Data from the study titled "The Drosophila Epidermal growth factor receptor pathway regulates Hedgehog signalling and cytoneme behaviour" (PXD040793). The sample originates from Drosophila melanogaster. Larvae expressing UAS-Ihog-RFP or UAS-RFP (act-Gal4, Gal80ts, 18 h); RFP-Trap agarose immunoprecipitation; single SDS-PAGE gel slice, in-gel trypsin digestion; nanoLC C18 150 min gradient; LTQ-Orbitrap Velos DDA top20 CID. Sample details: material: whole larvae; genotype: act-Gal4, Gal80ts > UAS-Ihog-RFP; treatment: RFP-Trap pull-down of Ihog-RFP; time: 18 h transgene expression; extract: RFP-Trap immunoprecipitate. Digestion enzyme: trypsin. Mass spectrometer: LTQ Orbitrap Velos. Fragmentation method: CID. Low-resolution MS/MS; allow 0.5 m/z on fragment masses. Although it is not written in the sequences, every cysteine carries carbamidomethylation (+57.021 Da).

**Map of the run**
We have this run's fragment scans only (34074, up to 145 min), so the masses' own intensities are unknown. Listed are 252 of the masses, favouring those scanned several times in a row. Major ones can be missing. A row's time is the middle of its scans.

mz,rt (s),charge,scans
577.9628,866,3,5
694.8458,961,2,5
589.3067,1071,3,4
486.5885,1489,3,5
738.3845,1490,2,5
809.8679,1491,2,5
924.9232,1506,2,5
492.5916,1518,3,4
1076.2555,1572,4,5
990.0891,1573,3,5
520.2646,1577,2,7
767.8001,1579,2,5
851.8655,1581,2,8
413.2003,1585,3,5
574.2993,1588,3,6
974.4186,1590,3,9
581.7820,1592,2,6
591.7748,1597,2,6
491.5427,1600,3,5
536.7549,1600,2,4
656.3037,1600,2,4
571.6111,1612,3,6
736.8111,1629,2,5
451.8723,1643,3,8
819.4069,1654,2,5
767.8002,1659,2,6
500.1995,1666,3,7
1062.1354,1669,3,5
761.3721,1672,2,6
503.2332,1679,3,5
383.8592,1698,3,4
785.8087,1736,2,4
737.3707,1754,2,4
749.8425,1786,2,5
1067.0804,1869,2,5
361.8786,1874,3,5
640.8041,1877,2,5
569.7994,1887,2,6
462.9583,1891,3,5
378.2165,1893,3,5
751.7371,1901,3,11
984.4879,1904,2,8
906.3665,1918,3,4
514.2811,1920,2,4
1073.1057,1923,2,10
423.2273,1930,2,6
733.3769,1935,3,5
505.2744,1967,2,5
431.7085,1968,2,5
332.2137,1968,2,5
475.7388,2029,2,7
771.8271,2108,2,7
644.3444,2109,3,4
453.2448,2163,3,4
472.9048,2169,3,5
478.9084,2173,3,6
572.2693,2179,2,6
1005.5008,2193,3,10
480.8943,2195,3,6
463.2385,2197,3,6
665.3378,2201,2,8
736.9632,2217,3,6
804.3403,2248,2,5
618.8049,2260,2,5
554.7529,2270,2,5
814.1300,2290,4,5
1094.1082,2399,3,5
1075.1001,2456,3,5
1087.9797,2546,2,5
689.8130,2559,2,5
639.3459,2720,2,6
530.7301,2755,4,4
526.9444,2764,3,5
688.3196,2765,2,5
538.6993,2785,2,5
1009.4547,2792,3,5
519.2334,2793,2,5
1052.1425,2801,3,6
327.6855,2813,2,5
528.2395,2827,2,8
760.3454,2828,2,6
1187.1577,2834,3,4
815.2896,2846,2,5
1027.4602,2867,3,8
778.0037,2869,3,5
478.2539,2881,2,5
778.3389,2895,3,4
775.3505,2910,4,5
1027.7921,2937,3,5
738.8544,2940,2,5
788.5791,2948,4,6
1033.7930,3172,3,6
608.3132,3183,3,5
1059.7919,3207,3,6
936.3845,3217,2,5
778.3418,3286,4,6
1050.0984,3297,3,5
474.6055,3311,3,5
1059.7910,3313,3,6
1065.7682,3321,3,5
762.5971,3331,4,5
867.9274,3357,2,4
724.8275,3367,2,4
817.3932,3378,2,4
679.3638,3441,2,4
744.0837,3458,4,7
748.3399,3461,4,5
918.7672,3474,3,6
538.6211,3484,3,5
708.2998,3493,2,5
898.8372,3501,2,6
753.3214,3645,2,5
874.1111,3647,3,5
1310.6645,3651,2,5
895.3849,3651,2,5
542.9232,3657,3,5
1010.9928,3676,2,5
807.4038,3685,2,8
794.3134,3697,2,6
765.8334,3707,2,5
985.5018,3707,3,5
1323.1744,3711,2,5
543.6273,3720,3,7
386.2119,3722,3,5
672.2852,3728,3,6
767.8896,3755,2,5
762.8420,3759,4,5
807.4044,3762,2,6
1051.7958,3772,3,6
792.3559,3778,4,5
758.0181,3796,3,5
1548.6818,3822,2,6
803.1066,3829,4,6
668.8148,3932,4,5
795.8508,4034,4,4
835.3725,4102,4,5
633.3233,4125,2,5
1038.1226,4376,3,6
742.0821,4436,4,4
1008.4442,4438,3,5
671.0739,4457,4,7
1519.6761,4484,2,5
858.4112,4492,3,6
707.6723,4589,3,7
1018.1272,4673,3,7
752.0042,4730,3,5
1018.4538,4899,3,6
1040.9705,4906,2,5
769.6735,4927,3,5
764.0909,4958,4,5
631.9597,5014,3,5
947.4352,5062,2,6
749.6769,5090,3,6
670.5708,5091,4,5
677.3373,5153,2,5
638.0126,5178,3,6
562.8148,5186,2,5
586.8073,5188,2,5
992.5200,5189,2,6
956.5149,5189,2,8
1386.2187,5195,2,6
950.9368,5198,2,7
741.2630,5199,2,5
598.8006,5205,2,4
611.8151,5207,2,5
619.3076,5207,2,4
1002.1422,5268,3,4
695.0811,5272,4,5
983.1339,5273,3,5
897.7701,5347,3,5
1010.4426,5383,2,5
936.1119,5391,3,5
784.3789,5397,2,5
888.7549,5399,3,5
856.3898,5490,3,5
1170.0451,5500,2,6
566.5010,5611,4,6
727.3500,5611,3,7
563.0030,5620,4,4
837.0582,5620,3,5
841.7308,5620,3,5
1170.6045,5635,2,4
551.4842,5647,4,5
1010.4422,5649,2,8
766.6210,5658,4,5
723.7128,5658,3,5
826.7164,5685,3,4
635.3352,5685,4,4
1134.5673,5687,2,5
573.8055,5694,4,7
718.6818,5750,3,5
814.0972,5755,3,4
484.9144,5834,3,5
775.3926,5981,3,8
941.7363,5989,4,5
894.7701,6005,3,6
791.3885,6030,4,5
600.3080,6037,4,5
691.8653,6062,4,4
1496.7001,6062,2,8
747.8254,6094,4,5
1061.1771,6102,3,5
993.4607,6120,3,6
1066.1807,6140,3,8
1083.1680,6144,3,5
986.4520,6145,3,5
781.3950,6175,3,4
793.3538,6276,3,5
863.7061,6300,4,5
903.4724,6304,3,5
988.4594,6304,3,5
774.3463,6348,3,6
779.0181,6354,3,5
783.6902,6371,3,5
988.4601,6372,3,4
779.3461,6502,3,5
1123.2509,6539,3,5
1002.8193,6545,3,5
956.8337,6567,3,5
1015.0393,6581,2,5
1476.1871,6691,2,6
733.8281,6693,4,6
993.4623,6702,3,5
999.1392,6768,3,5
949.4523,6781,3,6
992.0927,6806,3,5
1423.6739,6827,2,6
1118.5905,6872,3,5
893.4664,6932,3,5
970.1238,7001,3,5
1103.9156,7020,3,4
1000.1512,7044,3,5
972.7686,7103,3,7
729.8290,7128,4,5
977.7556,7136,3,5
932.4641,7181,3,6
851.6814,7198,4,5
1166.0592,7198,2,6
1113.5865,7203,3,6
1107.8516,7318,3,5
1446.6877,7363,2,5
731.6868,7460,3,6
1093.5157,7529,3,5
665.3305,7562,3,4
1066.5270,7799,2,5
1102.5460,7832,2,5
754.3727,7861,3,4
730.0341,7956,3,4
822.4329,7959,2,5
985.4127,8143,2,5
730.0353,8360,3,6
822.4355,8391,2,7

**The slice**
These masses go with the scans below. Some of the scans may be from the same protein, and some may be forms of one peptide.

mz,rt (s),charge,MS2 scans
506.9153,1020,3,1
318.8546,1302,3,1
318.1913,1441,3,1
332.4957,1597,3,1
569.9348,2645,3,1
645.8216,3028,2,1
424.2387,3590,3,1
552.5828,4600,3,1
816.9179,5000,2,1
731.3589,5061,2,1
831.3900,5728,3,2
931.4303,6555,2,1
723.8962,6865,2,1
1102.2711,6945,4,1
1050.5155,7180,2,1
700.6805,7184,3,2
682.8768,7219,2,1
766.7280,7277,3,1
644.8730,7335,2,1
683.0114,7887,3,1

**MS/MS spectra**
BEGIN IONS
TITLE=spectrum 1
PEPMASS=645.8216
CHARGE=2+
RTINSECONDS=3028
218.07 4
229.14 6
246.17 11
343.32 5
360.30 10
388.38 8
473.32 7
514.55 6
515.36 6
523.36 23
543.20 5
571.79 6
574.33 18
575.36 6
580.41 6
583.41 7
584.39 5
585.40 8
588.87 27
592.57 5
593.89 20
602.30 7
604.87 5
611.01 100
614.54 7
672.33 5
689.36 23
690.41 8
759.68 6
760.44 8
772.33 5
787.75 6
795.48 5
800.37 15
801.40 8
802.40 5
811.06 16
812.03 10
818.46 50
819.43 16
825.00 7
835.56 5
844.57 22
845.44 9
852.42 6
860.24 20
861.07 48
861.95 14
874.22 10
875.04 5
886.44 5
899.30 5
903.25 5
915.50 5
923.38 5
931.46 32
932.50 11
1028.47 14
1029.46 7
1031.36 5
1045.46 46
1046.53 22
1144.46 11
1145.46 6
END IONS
Leading candidate: NMNLEDADKIK (prob. 99%)
Peak assignments: 388.38 y3 | 574.33 y5 | 689.36 y6 | 818.46 y7 | 931.46 y8 | 1045.46 y9 | 523.36 y9^2 | 588.87 y10^2 | 246.17 b2 | 360.30 b3 | 473.32 b4 | 602.30 b5 | 903.25 b8 | 1031.36 b9 | 1144.46 b10 | 672.33 y6-17 | 800.37 y7-18 | 1028.47 y9-17 | 229.14 b2-17 | 886.44 b8-17 | 218.07 a2 | 575.36 y5 13C | 690.41 y6 13C | 819.43 y7 13C | 932.50 y8 13C | 1029.46 y9-17 13C | 1046.53 y9 13C | 1145.46 b10 13C

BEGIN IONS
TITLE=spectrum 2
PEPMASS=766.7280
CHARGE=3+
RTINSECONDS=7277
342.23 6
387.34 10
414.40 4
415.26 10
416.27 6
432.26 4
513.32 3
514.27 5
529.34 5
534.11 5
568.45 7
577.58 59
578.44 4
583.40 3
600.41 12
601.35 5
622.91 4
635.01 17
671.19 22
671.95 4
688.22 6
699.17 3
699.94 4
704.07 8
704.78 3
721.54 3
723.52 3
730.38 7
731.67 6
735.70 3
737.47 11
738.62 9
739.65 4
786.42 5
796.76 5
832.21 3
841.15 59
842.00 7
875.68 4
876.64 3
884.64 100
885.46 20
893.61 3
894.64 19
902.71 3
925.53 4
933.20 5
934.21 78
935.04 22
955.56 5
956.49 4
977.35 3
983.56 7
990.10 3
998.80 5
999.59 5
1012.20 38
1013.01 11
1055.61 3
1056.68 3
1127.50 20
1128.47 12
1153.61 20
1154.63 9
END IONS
Leading candidate: QFGVVSWPEDPTAFHALIQR (prob. 99%)
Peak assignments: 529.34 y4 | 600.41 y5 | 737.47 y6 | 955.56 y8 | 1153.61 y10 | 577.58 y10^2 | 635.01 y11^2 | 841.15 y14^2 | 934.21 y16^2 | 983.56 y17^2 | 1012.20 y18^2 | 432.26 b4 | 583.40 y5-17 | 415.26 b4-17 | 513.32 b5-18 | 514.27 b5-17 | 786.42 b7-18 | 1127.50 b10-18 | 884.64 y7 or y15^2 | 1128.47 b10-18 13C | 1154.63 y10 13C

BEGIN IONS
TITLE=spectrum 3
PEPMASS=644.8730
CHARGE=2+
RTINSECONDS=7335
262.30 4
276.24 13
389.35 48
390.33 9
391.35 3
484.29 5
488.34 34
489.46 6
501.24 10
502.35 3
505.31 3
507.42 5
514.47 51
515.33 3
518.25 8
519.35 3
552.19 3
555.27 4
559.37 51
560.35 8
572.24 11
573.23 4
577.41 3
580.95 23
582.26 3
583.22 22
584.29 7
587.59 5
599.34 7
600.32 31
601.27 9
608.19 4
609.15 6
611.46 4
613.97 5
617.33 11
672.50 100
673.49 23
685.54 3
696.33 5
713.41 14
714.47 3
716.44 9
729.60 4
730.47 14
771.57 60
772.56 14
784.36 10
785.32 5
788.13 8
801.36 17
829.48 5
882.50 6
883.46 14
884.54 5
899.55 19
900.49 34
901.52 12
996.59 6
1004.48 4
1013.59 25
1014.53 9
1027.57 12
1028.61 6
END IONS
Leading candidate: GAFNQVLAVLTR (prob. 99%)
Peak assignments: 389.35 y3 | 488.34 y4 | 559.37 y5 | 672.50 y6 | 771.57 y7 | 899.55 y8 | 580.95 y10^2 | 518.25 b5 | 617.33 b6 | 730.47 b7 | 801.36 b8 | 900.49 b9 | 501.24 b5-17 | 599.34 b6-18 | 600.32 b6-17 | 713.41 b7-17 | 784.36 b8-17 | 883.46 b9-17 | 276.24 y2 or b3 | 1013.59 y9 or b10 | 489.46 y4 13C | 502.35 b5-17 13C | 519.35 b5 13C | 560.35 y5 13C | 601.27 b6-17 13C | 673.49 y6 13C | 714.47 b7-17 13C | 772.56 y7 13C | 785.32 b8-17 13C | 884.54 b9-17 13C | 901.52 b9 13C

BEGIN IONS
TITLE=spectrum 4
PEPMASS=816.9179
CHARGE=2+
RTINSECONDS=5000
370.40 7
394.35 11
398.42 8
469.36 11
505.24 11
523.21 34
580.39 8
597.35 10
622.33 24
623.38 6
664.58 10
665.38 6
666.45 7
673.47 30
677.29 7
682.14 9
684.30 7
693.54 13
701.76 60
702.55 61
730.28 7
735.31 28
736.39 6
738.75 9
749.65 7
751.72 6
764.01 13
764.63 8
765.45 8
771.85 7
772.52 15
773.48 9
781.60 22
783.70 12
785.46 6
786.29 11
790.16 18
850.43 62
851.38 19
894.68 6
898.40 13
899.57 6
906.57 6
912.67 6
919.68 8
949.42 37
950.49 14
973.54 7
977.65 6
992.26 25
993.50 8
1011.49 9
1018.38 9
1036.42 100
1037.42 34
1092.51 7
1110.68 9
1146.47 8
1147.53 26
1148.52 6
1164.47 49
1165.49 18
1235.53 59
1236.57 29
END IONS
Leading candidate: VGLQAQSVDLVECSK (prob. 99%)
Peak assignments: 523.21 y4 | 622.33 y5 | 735.31 y6 | 850.43 y7 | 949.42 y8 | 1036.42 y9 | 1164.47 y10 | 1235.53 y11 | 738.75 y13^2 | 469.36 b5 | 597.35 b6 | 684.30 b7 | 898.40 b9 | 1011.49 b10 | 1110.68 b11 | 505.24 y4-18 | 1146.47 y10-18 | 1147.53 y10-17 | 673.47 y12-18^2 | 580.39 b6-17 | 666.45 b7-18 | 1092.51 b11-18 | 623.38 y5 13C | 736.39 y6 13C | 851.38 y7 13C | 899.57 b9 13C | 950.49 y8 13C | 1037.42 y9 13C | 1148.52 y10-17 13C | 1165.49 y10 13C | 1236.57 y11 13C

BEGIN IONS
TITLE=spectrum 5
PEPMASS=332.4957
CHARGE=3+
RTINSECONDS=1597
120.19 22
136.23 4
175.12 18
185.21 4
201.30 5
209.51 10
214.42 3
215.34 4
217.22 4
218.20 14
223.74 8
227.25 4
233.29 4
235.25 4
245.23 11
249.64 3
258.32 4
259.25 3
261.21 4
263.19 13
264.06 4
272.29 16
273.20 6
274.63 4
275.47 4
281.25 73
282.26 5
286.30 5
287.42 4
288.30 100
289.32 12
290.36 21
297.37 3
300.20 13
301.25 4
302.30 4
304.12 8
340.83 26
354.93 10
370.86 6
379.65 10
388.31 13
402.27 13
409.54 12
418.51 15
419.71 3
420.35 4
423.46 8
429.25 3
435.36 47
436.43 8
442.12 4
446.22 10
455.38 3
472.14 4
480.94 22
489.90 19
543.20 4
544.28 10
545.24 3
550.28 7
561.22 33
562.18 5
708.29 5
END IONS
Leading candidate: CREDFLR (prob. 99%)
Peak assignments: 175.12 y1 | 288.30 y2 | 435.36 y3 | 218.20 y3^2 | 550.28 y4 | 418.51 y6^2 | 446.22 b3 | 223.74 b3^2 | 561.22 b4 | 281.25 b4^2 | 708.29 b5 | 354.93 b5^2 | 300.20 b2-17 | 543.20 b4-18 | 272.29 b4-18^2 | 402.27 b6-18^2 | 120.19 imm(F) | 436.43 y3 13C | 562.18 b4 13C

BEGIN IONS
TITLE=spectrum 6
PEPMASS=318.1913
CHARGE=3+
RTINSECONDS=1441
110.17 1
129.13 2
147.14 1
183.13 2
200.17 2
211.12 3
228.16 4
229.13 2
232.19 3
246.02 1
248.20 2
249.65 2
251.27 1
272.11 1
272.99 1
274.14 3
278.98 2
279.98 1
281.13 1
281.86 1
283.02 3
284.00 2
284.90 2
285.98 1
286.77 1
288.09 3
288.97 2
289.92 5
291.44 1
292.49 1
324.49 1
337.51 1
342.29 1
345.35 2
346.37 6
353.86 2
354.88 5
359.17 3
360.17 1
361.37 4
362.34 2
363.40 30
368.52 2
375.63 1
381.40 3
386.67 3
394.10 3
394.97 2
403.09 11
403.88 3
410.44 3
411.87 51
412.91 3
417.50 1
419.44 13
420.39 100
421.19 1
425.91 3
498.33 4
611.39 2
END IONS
Leading candidate: LNNLHLTK (prob. 99%)
Peak assignments: 248.20 y2 | 361.37 y3 | 498.33 y4 | 611.39 y5 | 363.40 y6^2 | 420.39 y7^2 | 211.12 b2-17 | 200.17 a2

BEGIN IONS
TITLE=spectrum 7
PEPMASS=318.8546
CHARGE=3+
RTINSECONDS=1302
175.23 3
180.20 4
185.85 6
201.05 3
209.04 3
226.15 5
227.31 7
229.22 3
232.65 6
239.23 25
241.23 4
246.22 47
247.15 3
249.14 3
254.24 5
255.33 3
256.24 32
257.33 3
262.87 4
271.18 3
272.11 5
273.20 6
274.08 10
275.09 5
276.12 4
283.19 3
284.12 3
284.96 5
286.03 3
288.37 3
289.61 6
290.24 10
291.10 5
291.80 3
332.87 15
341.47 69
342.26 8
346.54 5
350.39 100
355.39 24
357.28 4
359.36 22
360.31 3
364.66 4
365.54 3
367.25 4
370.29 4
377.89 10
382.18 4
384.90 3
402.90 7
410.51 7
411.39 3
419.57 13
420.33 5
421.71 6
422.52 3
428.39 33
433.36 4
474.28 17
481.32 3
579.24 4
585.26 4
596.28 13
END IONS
Leading candidate: VRPQDLAR (prob. 99%)
Peak assignments: 175.23 y1 | 246.22 y2 | 359.36 y3 | 474.28 y4 | 350.39 y6^2 | 428.39 y7^2 | 256.24 b2 | 481.32 b4 | 596.28 b5 | 355.39 b6^2 | 239.23 b2-17 | 360.31 y3 13C

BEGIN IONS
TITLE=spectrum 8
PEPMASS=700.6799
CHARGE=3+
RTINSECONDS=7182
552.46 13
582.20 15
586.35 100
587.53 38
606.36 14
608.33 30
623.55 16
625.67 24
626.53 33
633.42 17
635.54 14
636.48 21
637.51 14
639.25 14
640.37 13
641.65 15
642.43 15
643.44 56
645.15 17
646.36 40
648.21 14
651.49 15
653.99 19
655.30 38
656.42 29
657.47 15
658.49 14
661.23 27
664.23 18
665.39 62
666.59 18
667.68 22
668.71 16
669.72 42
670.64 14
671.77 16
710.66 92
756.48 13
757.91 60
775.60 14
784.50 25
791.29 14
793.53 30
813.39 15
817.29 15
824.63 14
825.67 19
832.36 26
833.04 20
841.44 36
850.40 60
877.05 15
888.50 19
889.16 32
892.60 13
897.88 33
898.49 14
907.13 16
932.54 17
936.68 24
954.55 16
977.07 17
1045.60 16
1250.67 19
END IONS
Leading candidate: SSILNYLTDNEYTPNSLR (prob. 90%)
Peak assignments: 586.35 y5 | 850.40 y7 | 655.30 y11^2 | 793.53 y13^2 | 791.29 b7 | 892.60 b8 | 1250.67 b11 | 757.91 b13^2 | 897.88 b16-18^2 or y15-18^2 | 907.13 y15^2 or b16^2 | 587.53 y5 13C

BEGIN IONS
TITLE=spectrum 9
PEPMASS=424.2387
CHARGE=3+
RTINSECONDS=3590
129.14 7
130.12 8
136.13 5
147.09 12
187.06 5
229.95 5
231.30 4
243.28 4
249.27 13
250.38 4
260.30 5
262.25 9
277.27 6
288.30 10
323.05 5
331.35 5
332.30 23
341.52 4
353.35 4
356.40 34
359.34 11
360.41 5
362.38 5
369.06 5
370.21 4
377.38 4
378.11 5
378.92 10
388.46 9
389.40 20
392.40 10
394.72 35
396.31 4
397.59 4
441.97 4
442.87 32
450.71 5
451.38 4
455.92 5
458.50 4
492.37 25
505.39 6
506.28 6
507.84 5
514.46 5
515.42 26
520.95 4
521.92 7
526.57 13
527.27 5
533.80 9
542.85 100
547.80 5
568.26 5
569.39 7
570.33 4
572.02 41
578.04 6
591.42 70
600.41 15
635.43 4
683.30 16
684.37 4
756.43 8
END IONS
Leading candidate: ADTVKPEELLR (prob. 98%)
Peak assignments: 756.43 y6 | 378.92 y6^2 | 442.87 y7^2 | 542.85 y9^2 | 600.41 y10^2 | 187.06 b2 | 515.42 b5 | 591.42 y10-18^2 | 249.27 b5-18^2 | 260.30 a3 | 359.34 a4 | 288.30 y2 or b3 | 492.37 b9^2 or y8^2

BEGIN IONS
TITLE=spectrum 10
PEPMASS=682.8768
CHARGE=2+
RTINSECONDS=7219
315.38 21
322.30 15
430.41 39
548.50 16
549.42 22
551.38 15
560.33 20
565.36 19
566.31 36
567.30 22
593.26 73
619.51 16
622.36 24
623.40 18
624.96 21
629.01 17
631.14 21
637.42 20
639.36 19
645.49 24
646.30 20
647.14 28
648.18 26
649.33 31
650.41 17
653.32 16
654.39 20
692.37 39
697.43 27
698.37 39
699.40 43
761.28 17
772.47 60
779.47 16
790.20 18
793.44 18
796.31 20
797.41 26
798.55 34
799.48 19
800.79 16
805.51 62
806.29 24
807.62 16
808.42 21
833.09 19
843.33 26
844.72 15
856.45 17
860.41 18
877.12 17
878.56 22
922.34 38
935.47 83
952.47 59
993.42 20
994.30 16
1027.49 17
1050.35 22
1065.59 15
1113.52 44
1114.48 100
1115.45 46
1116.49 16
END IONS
Leading candidate: ADIIFLVYDPAK (prob. 99%)
Peak assignments: 430.41 y4 | 593.26 y5 | 692.37 y6 | 805.51 y7 | 952.47 y8 | 1065.59 y9 | 560.33 b5 | 772.47 b7 | 935.47 b8

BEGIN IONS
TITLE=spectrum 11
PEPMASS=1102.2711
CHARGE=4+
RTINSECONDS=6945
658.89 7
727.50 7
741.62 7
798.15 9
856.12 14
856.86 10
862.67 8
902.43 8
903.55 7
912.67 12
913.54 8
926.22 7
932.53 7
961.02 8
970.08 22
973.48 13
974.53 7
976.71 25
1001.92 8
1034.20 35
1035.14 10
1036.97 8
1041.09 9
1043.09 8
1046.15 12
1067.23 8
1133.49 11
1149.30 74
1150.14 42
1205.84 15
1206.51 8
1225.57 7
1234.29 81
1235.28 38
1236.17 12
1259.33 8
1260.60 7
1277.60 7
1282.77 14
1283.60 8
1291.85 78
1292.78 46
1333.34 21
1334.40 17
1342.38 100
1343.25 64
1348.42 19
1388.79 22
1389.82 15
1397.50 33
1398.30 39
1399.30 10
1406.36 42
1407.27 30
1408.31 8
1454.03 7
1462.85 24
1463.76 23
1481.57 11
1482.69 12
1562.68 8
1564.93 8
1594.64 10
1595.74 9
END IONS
Leading candidate: no peptide assigned

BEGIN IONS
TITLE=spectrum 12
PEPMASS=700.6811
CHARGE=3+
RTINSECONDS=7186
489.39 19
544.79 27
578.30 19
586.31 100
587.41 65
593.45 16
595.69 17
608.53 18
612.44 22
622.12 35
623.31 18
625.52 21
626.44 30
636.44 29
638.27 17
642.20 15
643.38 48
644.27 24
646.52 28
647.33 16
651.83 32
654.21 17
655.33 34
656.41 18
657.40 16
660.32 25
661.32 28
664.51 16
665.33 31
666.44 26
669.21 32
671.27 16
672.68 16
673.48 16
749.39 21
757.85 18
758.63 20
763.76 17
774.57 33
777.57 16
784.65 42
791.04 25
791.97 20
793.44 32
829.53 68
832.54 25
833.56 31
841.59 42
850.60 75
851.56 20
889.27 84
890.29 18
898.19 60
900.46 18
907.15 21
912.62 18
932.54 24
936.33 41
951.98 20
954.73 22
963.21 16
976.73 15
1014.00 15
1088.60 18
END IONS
Same precursor as scan 8 and at about the same time. Recurring here: that scan's b13^2, y5, y11^2 and y13^2.
Leading candidate: SSILNYLTDNEYTPNSLR (prob. 90%)
Peak assignments: 489.39 y4 | 586.31 y5 | 655.33 y11^2 | 793.44 y13^2 | 757.85 b13^2 | 660.32 b6-18 | 661.32 b6-17 | 850.60 y14^2 or y7 | 907.15 y15^2 or b16^2

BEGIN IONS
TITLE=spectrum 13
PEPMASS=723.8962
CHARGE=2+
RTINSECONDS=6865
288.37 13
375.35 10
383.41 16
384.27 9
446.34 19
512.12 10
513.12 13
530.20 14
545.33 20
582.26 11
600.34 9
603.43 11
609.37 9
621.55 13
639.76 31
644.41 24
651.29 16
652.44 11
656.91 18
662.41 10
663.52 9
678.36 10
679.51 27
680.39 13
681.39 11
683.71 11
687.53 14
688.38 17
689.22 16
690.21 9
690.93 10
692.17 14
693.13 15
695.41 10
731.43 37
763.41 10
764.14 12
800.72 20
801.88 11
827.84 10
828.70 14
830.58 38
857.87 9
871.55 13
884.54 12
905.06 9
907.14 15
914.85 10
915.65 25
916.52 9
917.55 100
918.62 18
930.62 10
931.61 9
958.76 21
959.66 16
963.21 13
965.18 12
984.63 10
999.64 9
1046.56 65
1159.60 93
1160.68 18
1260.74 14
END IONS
Leading candidate: WTLESVSVVALDK (prob. 99%)
Peak assignments: 375.35 y3 | 446.34 y4 | 545.33 y5 | 644.41 y6 | 731.43 y7 | 830.58 y8 | 917.55 y9 | 1046.56 y10 | 1159.60 y11 | 1260.74 y12 | 530.20 b4 | 884.54 b8-18 | 688.38 a6 | 918.62 y9 13C | 1160.68 y11 13C

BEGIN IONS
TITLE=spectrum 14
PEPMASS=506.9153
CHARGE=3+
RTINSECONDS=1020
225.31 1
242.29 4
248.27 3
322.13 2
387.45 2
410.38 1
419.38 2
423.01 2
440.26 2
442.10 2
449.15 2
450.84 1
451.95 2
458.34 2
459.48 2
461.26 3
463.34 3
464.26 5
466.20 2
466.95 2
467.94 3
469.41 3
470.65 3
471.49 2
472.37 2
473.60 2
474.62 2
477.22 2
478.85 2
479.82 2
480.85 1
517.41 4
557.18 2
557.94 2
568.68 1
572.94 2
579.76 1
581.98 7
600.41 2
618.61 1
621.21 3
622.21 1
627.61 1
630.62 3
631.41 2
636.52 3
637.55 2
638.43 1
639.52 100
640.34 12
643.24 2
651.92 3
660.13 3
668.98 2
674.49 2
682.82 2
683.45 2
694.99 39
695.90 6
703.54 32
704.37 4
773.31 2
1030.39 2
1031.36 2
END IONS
Leading candidate: IQDEVNAKDEETK (prob. 99%)
Peak assignments: 248.27 y2 | 621.21 y5 | 467.94 y8^2 | 517.41 y9^2 | 581.98 y10^2 | 639.52 y11^2 | 703.54 y12^2 | 242.29 b2 | 636.52 b11^2 | 622.21 y5 13C

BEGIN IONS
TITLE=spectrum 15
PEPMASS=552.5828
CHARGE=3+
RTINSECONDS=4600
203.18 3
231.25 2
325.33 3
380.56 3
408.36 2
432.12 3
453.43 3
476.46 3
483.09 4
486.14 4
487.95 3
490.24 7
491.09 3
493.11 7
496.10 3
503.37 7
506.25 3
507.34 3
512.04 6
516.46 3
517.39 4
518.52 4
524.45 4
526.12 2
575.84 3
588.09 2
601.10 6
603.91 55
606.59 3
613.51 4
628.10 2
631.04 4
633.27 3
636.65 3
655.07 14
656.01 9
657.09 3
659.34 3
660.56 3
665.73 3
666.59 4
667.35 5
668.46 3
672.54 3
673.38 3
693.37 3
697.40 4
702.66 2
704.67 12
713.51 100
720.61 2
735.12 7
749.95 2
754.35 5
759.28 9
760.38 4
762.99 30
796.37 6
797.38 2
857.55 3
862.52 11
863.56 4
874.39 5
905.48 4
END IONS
Leading candidate: MVDCYLNTFNNHK (prob. 99%)
Peak assignments: 659.34 y5 | 874.39 y7 | 713.51 y11^2 | 762.99 y12^2 | 506.25 b4 | 704.67 y11-18^2 or y11-17^2

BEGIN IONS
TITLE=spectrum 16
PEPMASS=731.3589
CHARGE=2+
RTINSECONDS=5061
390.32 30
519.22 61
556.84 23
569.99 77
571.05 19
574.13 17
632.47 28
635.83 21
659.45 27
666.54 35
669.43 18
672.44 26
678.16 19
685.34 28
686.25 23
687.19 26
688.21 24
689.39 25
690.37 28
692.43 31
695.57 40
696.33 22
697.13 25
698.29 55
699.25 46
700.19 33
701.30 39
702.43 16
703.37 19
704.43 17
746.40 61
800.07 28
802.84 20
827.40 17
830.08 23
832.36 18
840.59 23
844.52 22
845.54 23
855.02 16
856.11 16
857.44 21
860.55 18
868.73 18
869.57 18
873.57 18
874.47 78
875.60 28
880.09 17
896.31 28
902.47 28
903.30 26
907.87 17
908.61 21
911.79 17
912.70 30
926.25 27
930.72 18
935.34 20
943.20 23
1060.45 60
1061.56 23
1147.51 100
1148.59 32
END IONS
Leading candidate: GSGISWQNIESQR (prob. 99%)
Peak assignments: 390.32 y3 | 519.22 y4 | 632.47 y5 | 746.40 y6 | 874.47 y7 | 1060.45 y8 | 1147.51 y9 | 659.45 y11^2 | 857.44 y7-17 | 698.29 b7-18 | 875.60 y7 13C | 1061.56 y8 13C | 1148.59 y9 13C

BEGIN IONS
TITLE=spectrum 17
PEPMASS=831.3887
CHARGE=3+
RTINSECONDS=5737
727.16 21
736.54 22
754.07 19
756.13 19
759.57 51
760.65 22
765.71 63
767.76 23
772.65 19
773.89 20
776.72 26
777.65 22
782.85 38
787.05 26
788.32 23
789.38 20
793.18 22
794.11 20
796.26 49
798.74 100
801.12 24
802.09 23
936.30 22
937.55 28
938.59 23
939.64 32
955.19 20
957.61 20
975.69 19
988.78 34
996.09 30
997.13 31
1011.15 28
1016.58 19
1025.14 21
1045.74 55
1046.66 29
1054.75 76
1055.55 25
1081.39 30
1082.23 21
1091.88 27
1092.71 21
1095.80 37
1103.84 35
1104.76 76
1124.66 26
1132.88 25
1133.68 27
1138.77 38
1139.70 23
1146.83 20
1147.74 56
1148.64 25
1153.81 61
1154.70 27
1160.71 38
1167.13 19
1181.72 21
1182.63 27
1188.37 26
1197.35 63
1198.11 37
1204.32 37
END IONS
Leading candidate: no reliable match

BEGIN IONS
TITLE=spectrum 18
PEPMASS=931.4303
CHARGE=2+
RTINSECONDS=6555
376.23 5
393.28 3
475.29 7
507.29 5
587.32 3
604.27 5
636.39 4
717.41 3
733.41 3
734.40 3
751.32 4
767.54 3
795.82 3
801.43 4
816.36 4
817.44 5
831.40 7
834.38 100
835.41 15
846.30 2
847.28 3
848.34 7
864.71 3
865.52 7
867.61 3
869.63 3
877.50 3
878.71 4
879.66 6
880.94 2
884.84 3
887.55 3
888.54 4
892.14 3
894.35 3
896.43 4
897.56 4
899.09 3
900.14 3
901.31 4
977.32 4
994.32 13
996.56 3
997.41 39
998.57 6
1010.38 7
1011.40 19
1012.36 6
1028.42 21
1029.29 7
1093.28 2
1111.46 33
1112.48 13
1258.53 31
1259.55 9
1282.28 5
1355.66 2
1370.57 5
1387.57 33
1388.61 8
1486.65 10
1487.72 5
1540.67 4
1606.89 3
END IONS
Leading candidate: NFNVEFNYPTENAFR (prob. 99%)
Peak assignments: 393.28 y3 | 507.29 y4 | 636.39 y5 | 834.38 y7 | 997.41 y8 | 1111.46 y9 | 1258.53 y10 | 1387.57 y11 | 1486.65 y12 | 475.29 b4 | 604.27 b5 | 751.32 b6 | 1028.42 b8 | 1355.66 b11 | 1540.67 b13 | 816.36 y7-18 | 817.44 y7-17 | 1370.57 y11-17 | 587.32 b5-17 | 733.41 b6-18 | 847.28 b7-18 | 848.34 b7-17 | 1010.38 b8-18 | 1011.40 b8-17 | 835.41 y7 13C | 998.57 y8 13C | 1012.36 b8-17 13C | 1029.29 b8 13C | 1112.48 y9 13C | 1259.55 y10 13C | 1388.61 y11 13C | 1487.72 y12 13C

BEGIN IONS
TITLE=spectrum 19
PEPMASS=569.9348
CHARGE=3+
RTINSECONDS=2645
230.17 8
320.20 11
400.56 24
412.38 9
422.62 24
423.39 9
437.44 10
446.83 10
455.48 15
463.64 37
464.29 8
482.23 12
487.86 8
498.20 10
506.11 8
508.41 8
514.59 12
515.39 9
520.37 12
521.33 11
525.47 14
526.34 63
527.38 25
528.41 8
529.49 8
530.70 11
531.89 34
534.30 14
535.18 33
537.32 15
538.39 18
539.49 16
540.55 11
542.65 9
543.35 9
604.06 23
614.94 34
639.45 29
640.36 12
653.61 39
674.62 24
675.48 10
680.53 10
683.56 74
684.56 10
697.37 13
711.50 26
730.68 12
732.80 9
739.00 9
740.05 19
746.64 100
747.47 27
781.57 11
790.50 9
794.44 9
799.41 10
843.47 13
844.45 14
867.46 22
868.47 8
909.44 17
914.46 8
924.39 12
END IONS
Leading candidate: DNLHSLNDCINAHGK (prob. 99%)
Peak assignments: 412.38 y4 | 526.34 y5 | 639.45 y6 | 799.41 y7 | 400.56 y7^2 | 914.46 y8 | 614.94 y11^2 | 683.56 y12^2 | 740.05 y13^2 | 531.89 y14^3 | 230.17 b2 | 680.53 b6 | 794.44 b7 | 909.44 b8 | 455.48 b8^2 | 535.18 b9^2 | 781.57 b14^2 | 527.38 y5 13C | 640.36 y6 13C

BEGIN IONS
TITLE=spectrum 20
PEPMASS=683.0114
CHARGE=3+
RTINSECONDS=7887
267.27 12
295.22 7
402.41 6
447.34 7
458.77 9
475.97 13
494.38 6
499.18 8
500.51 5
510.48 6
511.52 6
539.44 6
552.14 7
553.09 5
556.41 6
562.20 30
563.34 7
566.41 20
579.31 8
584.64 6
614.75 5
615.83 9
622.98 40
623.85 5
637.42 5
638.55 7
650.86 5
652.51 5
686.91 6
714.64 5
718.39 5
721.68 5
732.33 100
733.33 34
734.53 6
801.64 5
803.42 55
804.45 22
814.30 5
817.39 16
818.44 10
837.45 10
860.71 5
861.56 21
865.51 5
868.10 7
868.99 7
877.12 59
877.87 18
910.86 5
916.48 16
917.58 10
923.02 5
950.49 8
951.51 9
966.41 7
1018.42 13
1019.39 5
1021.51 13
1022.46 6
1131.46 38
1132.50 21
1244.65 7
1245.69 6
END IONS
Leading candidate: FFPYYVSNILAGIDNEGK (prob. 99%)
Peak assignments: 447.34 y4 | 562.20 y5 | 732.33 y7 | 803.42 y8 | 916.48 y9 | 458.77 y9^2 | 615.83 y12^2 | 877.12 y16^2 | 950.49 y17^2 | 295.22 b2 | 718.39 b5 | 817.39 b6 | 1018.42 b8 | 1131.46 b9 | 566.41 b9^2 | 1244.65 b10 | 622.98 b10^2 | 686.91 b12^2 | 733.33 y7 13C | 804.45 y8 13C | 818.44 b6 13C | 917.58 y9 13C | 1019.39 b8 13C | 1132.50 b9 13C | 1245.69 b10 13C

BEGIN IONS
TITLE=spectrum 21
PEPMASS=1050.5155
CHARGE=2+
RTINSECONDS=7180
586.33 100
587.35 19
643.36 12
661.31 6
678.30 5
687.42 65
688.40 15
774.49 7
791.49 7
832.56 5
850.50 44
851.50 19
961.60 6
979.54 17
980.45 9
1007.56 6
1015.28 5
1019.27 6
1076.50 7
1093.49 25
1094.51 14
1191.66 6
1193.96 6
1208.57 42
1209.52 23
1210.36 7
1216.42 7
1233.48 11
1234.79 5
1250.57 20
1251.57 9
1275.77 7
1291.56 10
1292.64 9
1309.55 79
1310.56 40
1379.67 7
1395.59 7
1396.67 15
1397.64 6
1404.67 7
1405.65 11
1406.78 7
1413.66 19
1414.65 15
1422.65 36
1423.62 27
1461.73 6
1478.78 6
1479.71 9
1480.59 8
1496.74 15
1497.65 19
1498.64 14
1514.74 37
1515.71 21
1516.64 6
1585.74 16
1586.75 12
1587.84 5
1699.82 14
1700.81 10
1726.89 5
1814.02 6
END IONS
Same neutral mass as scan 8, in a different charge state and at about the same time. The peaks in common include scan 8's b7, b11, y5 and y7.
Leading candidate: SSILNYLTDNEYTPNSLR (prob. 99%)
Peak assignments: 586.33 y5 | 687.42 y6 | 850.50 y7 | 979.54 y8 | 1093.49 y9 | 1208.57 y10 | 1309.55 y11 | 1422.65 y12 | 1585.74 y13 | 1699.82 y14 | 678.30 b6 | 791.49 b7 | 1007.56 b9 | 1250.57 b11 | 1413.66 b12 | 1514.74 b13 | 832.56 y7-18 | 961.60 y8-18 | 1076.50 y9-17 | 1191.66 y10-17 | 1291.56 y11-18 | 1404.67 y12-18 | 1405.65 y12-17 | 661.31 b6-17 | 774.49 b7-17 | 1233.48 b11-17 | 1395.59 b12-18 | 1396.67 b12-17 | 1496.74 b13-18 | 1497.65 b13-17 | 587.35 y5 13C | 688.40 y6 13C | 851.50 y7 13C | 980.45 y8 13C | 1094.51 y9 13C | 1209.52 y10 13C | 1251.57 b11 13C | 1292.64 y11-18 13C | 1310.56 y11 13C | 1397.64 b12-17 13C | 1406.78 y12-17 13C | 1414.65 b12 13C | 1423.62 y12 13C | 1498.64 b13-17 13C | 1515.71 b13 13C | 1586.75 y13 13C | 1700.81 y14 13C

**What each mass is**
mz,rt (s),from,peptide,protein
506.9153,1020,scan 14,IQDEVNAKDEETK,Moe
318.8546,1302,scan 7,VRPQDLAR,Srp68
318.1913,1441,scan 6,LNNLHLTK,RpL14
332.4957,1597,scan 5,CREDFLR,RpL21
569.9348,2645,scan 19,DNLHSLNDCINAHGK,Ank
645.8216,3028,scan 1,NMNLEDADKIK,Prosbeta6
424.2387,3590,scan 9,ADTVKPEELLR,tmn
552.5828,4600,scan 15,MVDCYLNTFNNHK,tmn
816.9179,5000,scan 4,VGLQAQSVDLVECSK,Ank
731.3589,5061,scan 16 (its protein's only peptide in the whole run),GSGISWQNIESQR,Tig (rests on one peptide)
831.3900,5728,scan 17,no label,-
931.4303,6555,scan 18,NFNVEFNYPTENAFR,Cyp12a4
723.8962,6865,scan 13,WTLESVSVVALDK,Cyp12a4 (or a close relative)
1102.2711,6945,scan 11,no label,-
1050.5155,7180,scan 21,SSILNYLTDNEYTPNSLR,tmn
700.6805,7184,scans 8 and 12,SSILNYLTDNEYTPNSLR,tmn
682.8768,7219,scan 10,ADIIFLVYDPAK,tmn
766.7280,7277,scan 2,QFGVVSWPEDPTAFHALIQR,Neurochondrin
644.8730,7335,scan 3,GAFNQVLAVLTR,Neurochondrin
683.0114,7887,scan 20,FFPYYVSNILAGIDNEGK,Prosbeta6

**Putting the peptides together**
- Scans 1 and 20: 2 peptides of Proteasome subunit beta type-1 (Prosbeta6, P40304). These scans cover residues 121-138 and 177-187 of its 235 residues.
- Scans 2 and 3: 2 peptides of Neurochondrin homolog (Neurochondrin, Q9VI25). These scans cover residues 177-196 and 351-362 of its 723 residues.
- Scans 4 and 19: 2 peptides of Ankyrin (Ank, Q24241). These scans cover residues 1116-1130 and 1390-1404 of its 1549 residues.
- Scans 8, 9, 10, 12, 15 and 21: 4 peptides of RE20510p (tmn, Q8I0D4). These scans cover residues 586-603, 695-706, 734-744 and 823-835 of its 952 residues.
- Scans 13 and 18: 2 peptides of Probable cytochrome P450 12a4, mitochondrial (Cyp12a4, Q9VE00). These scans cover residues 211-223 and 502-516 of its 536 residues. 1 of the peptides could also come from a close relative.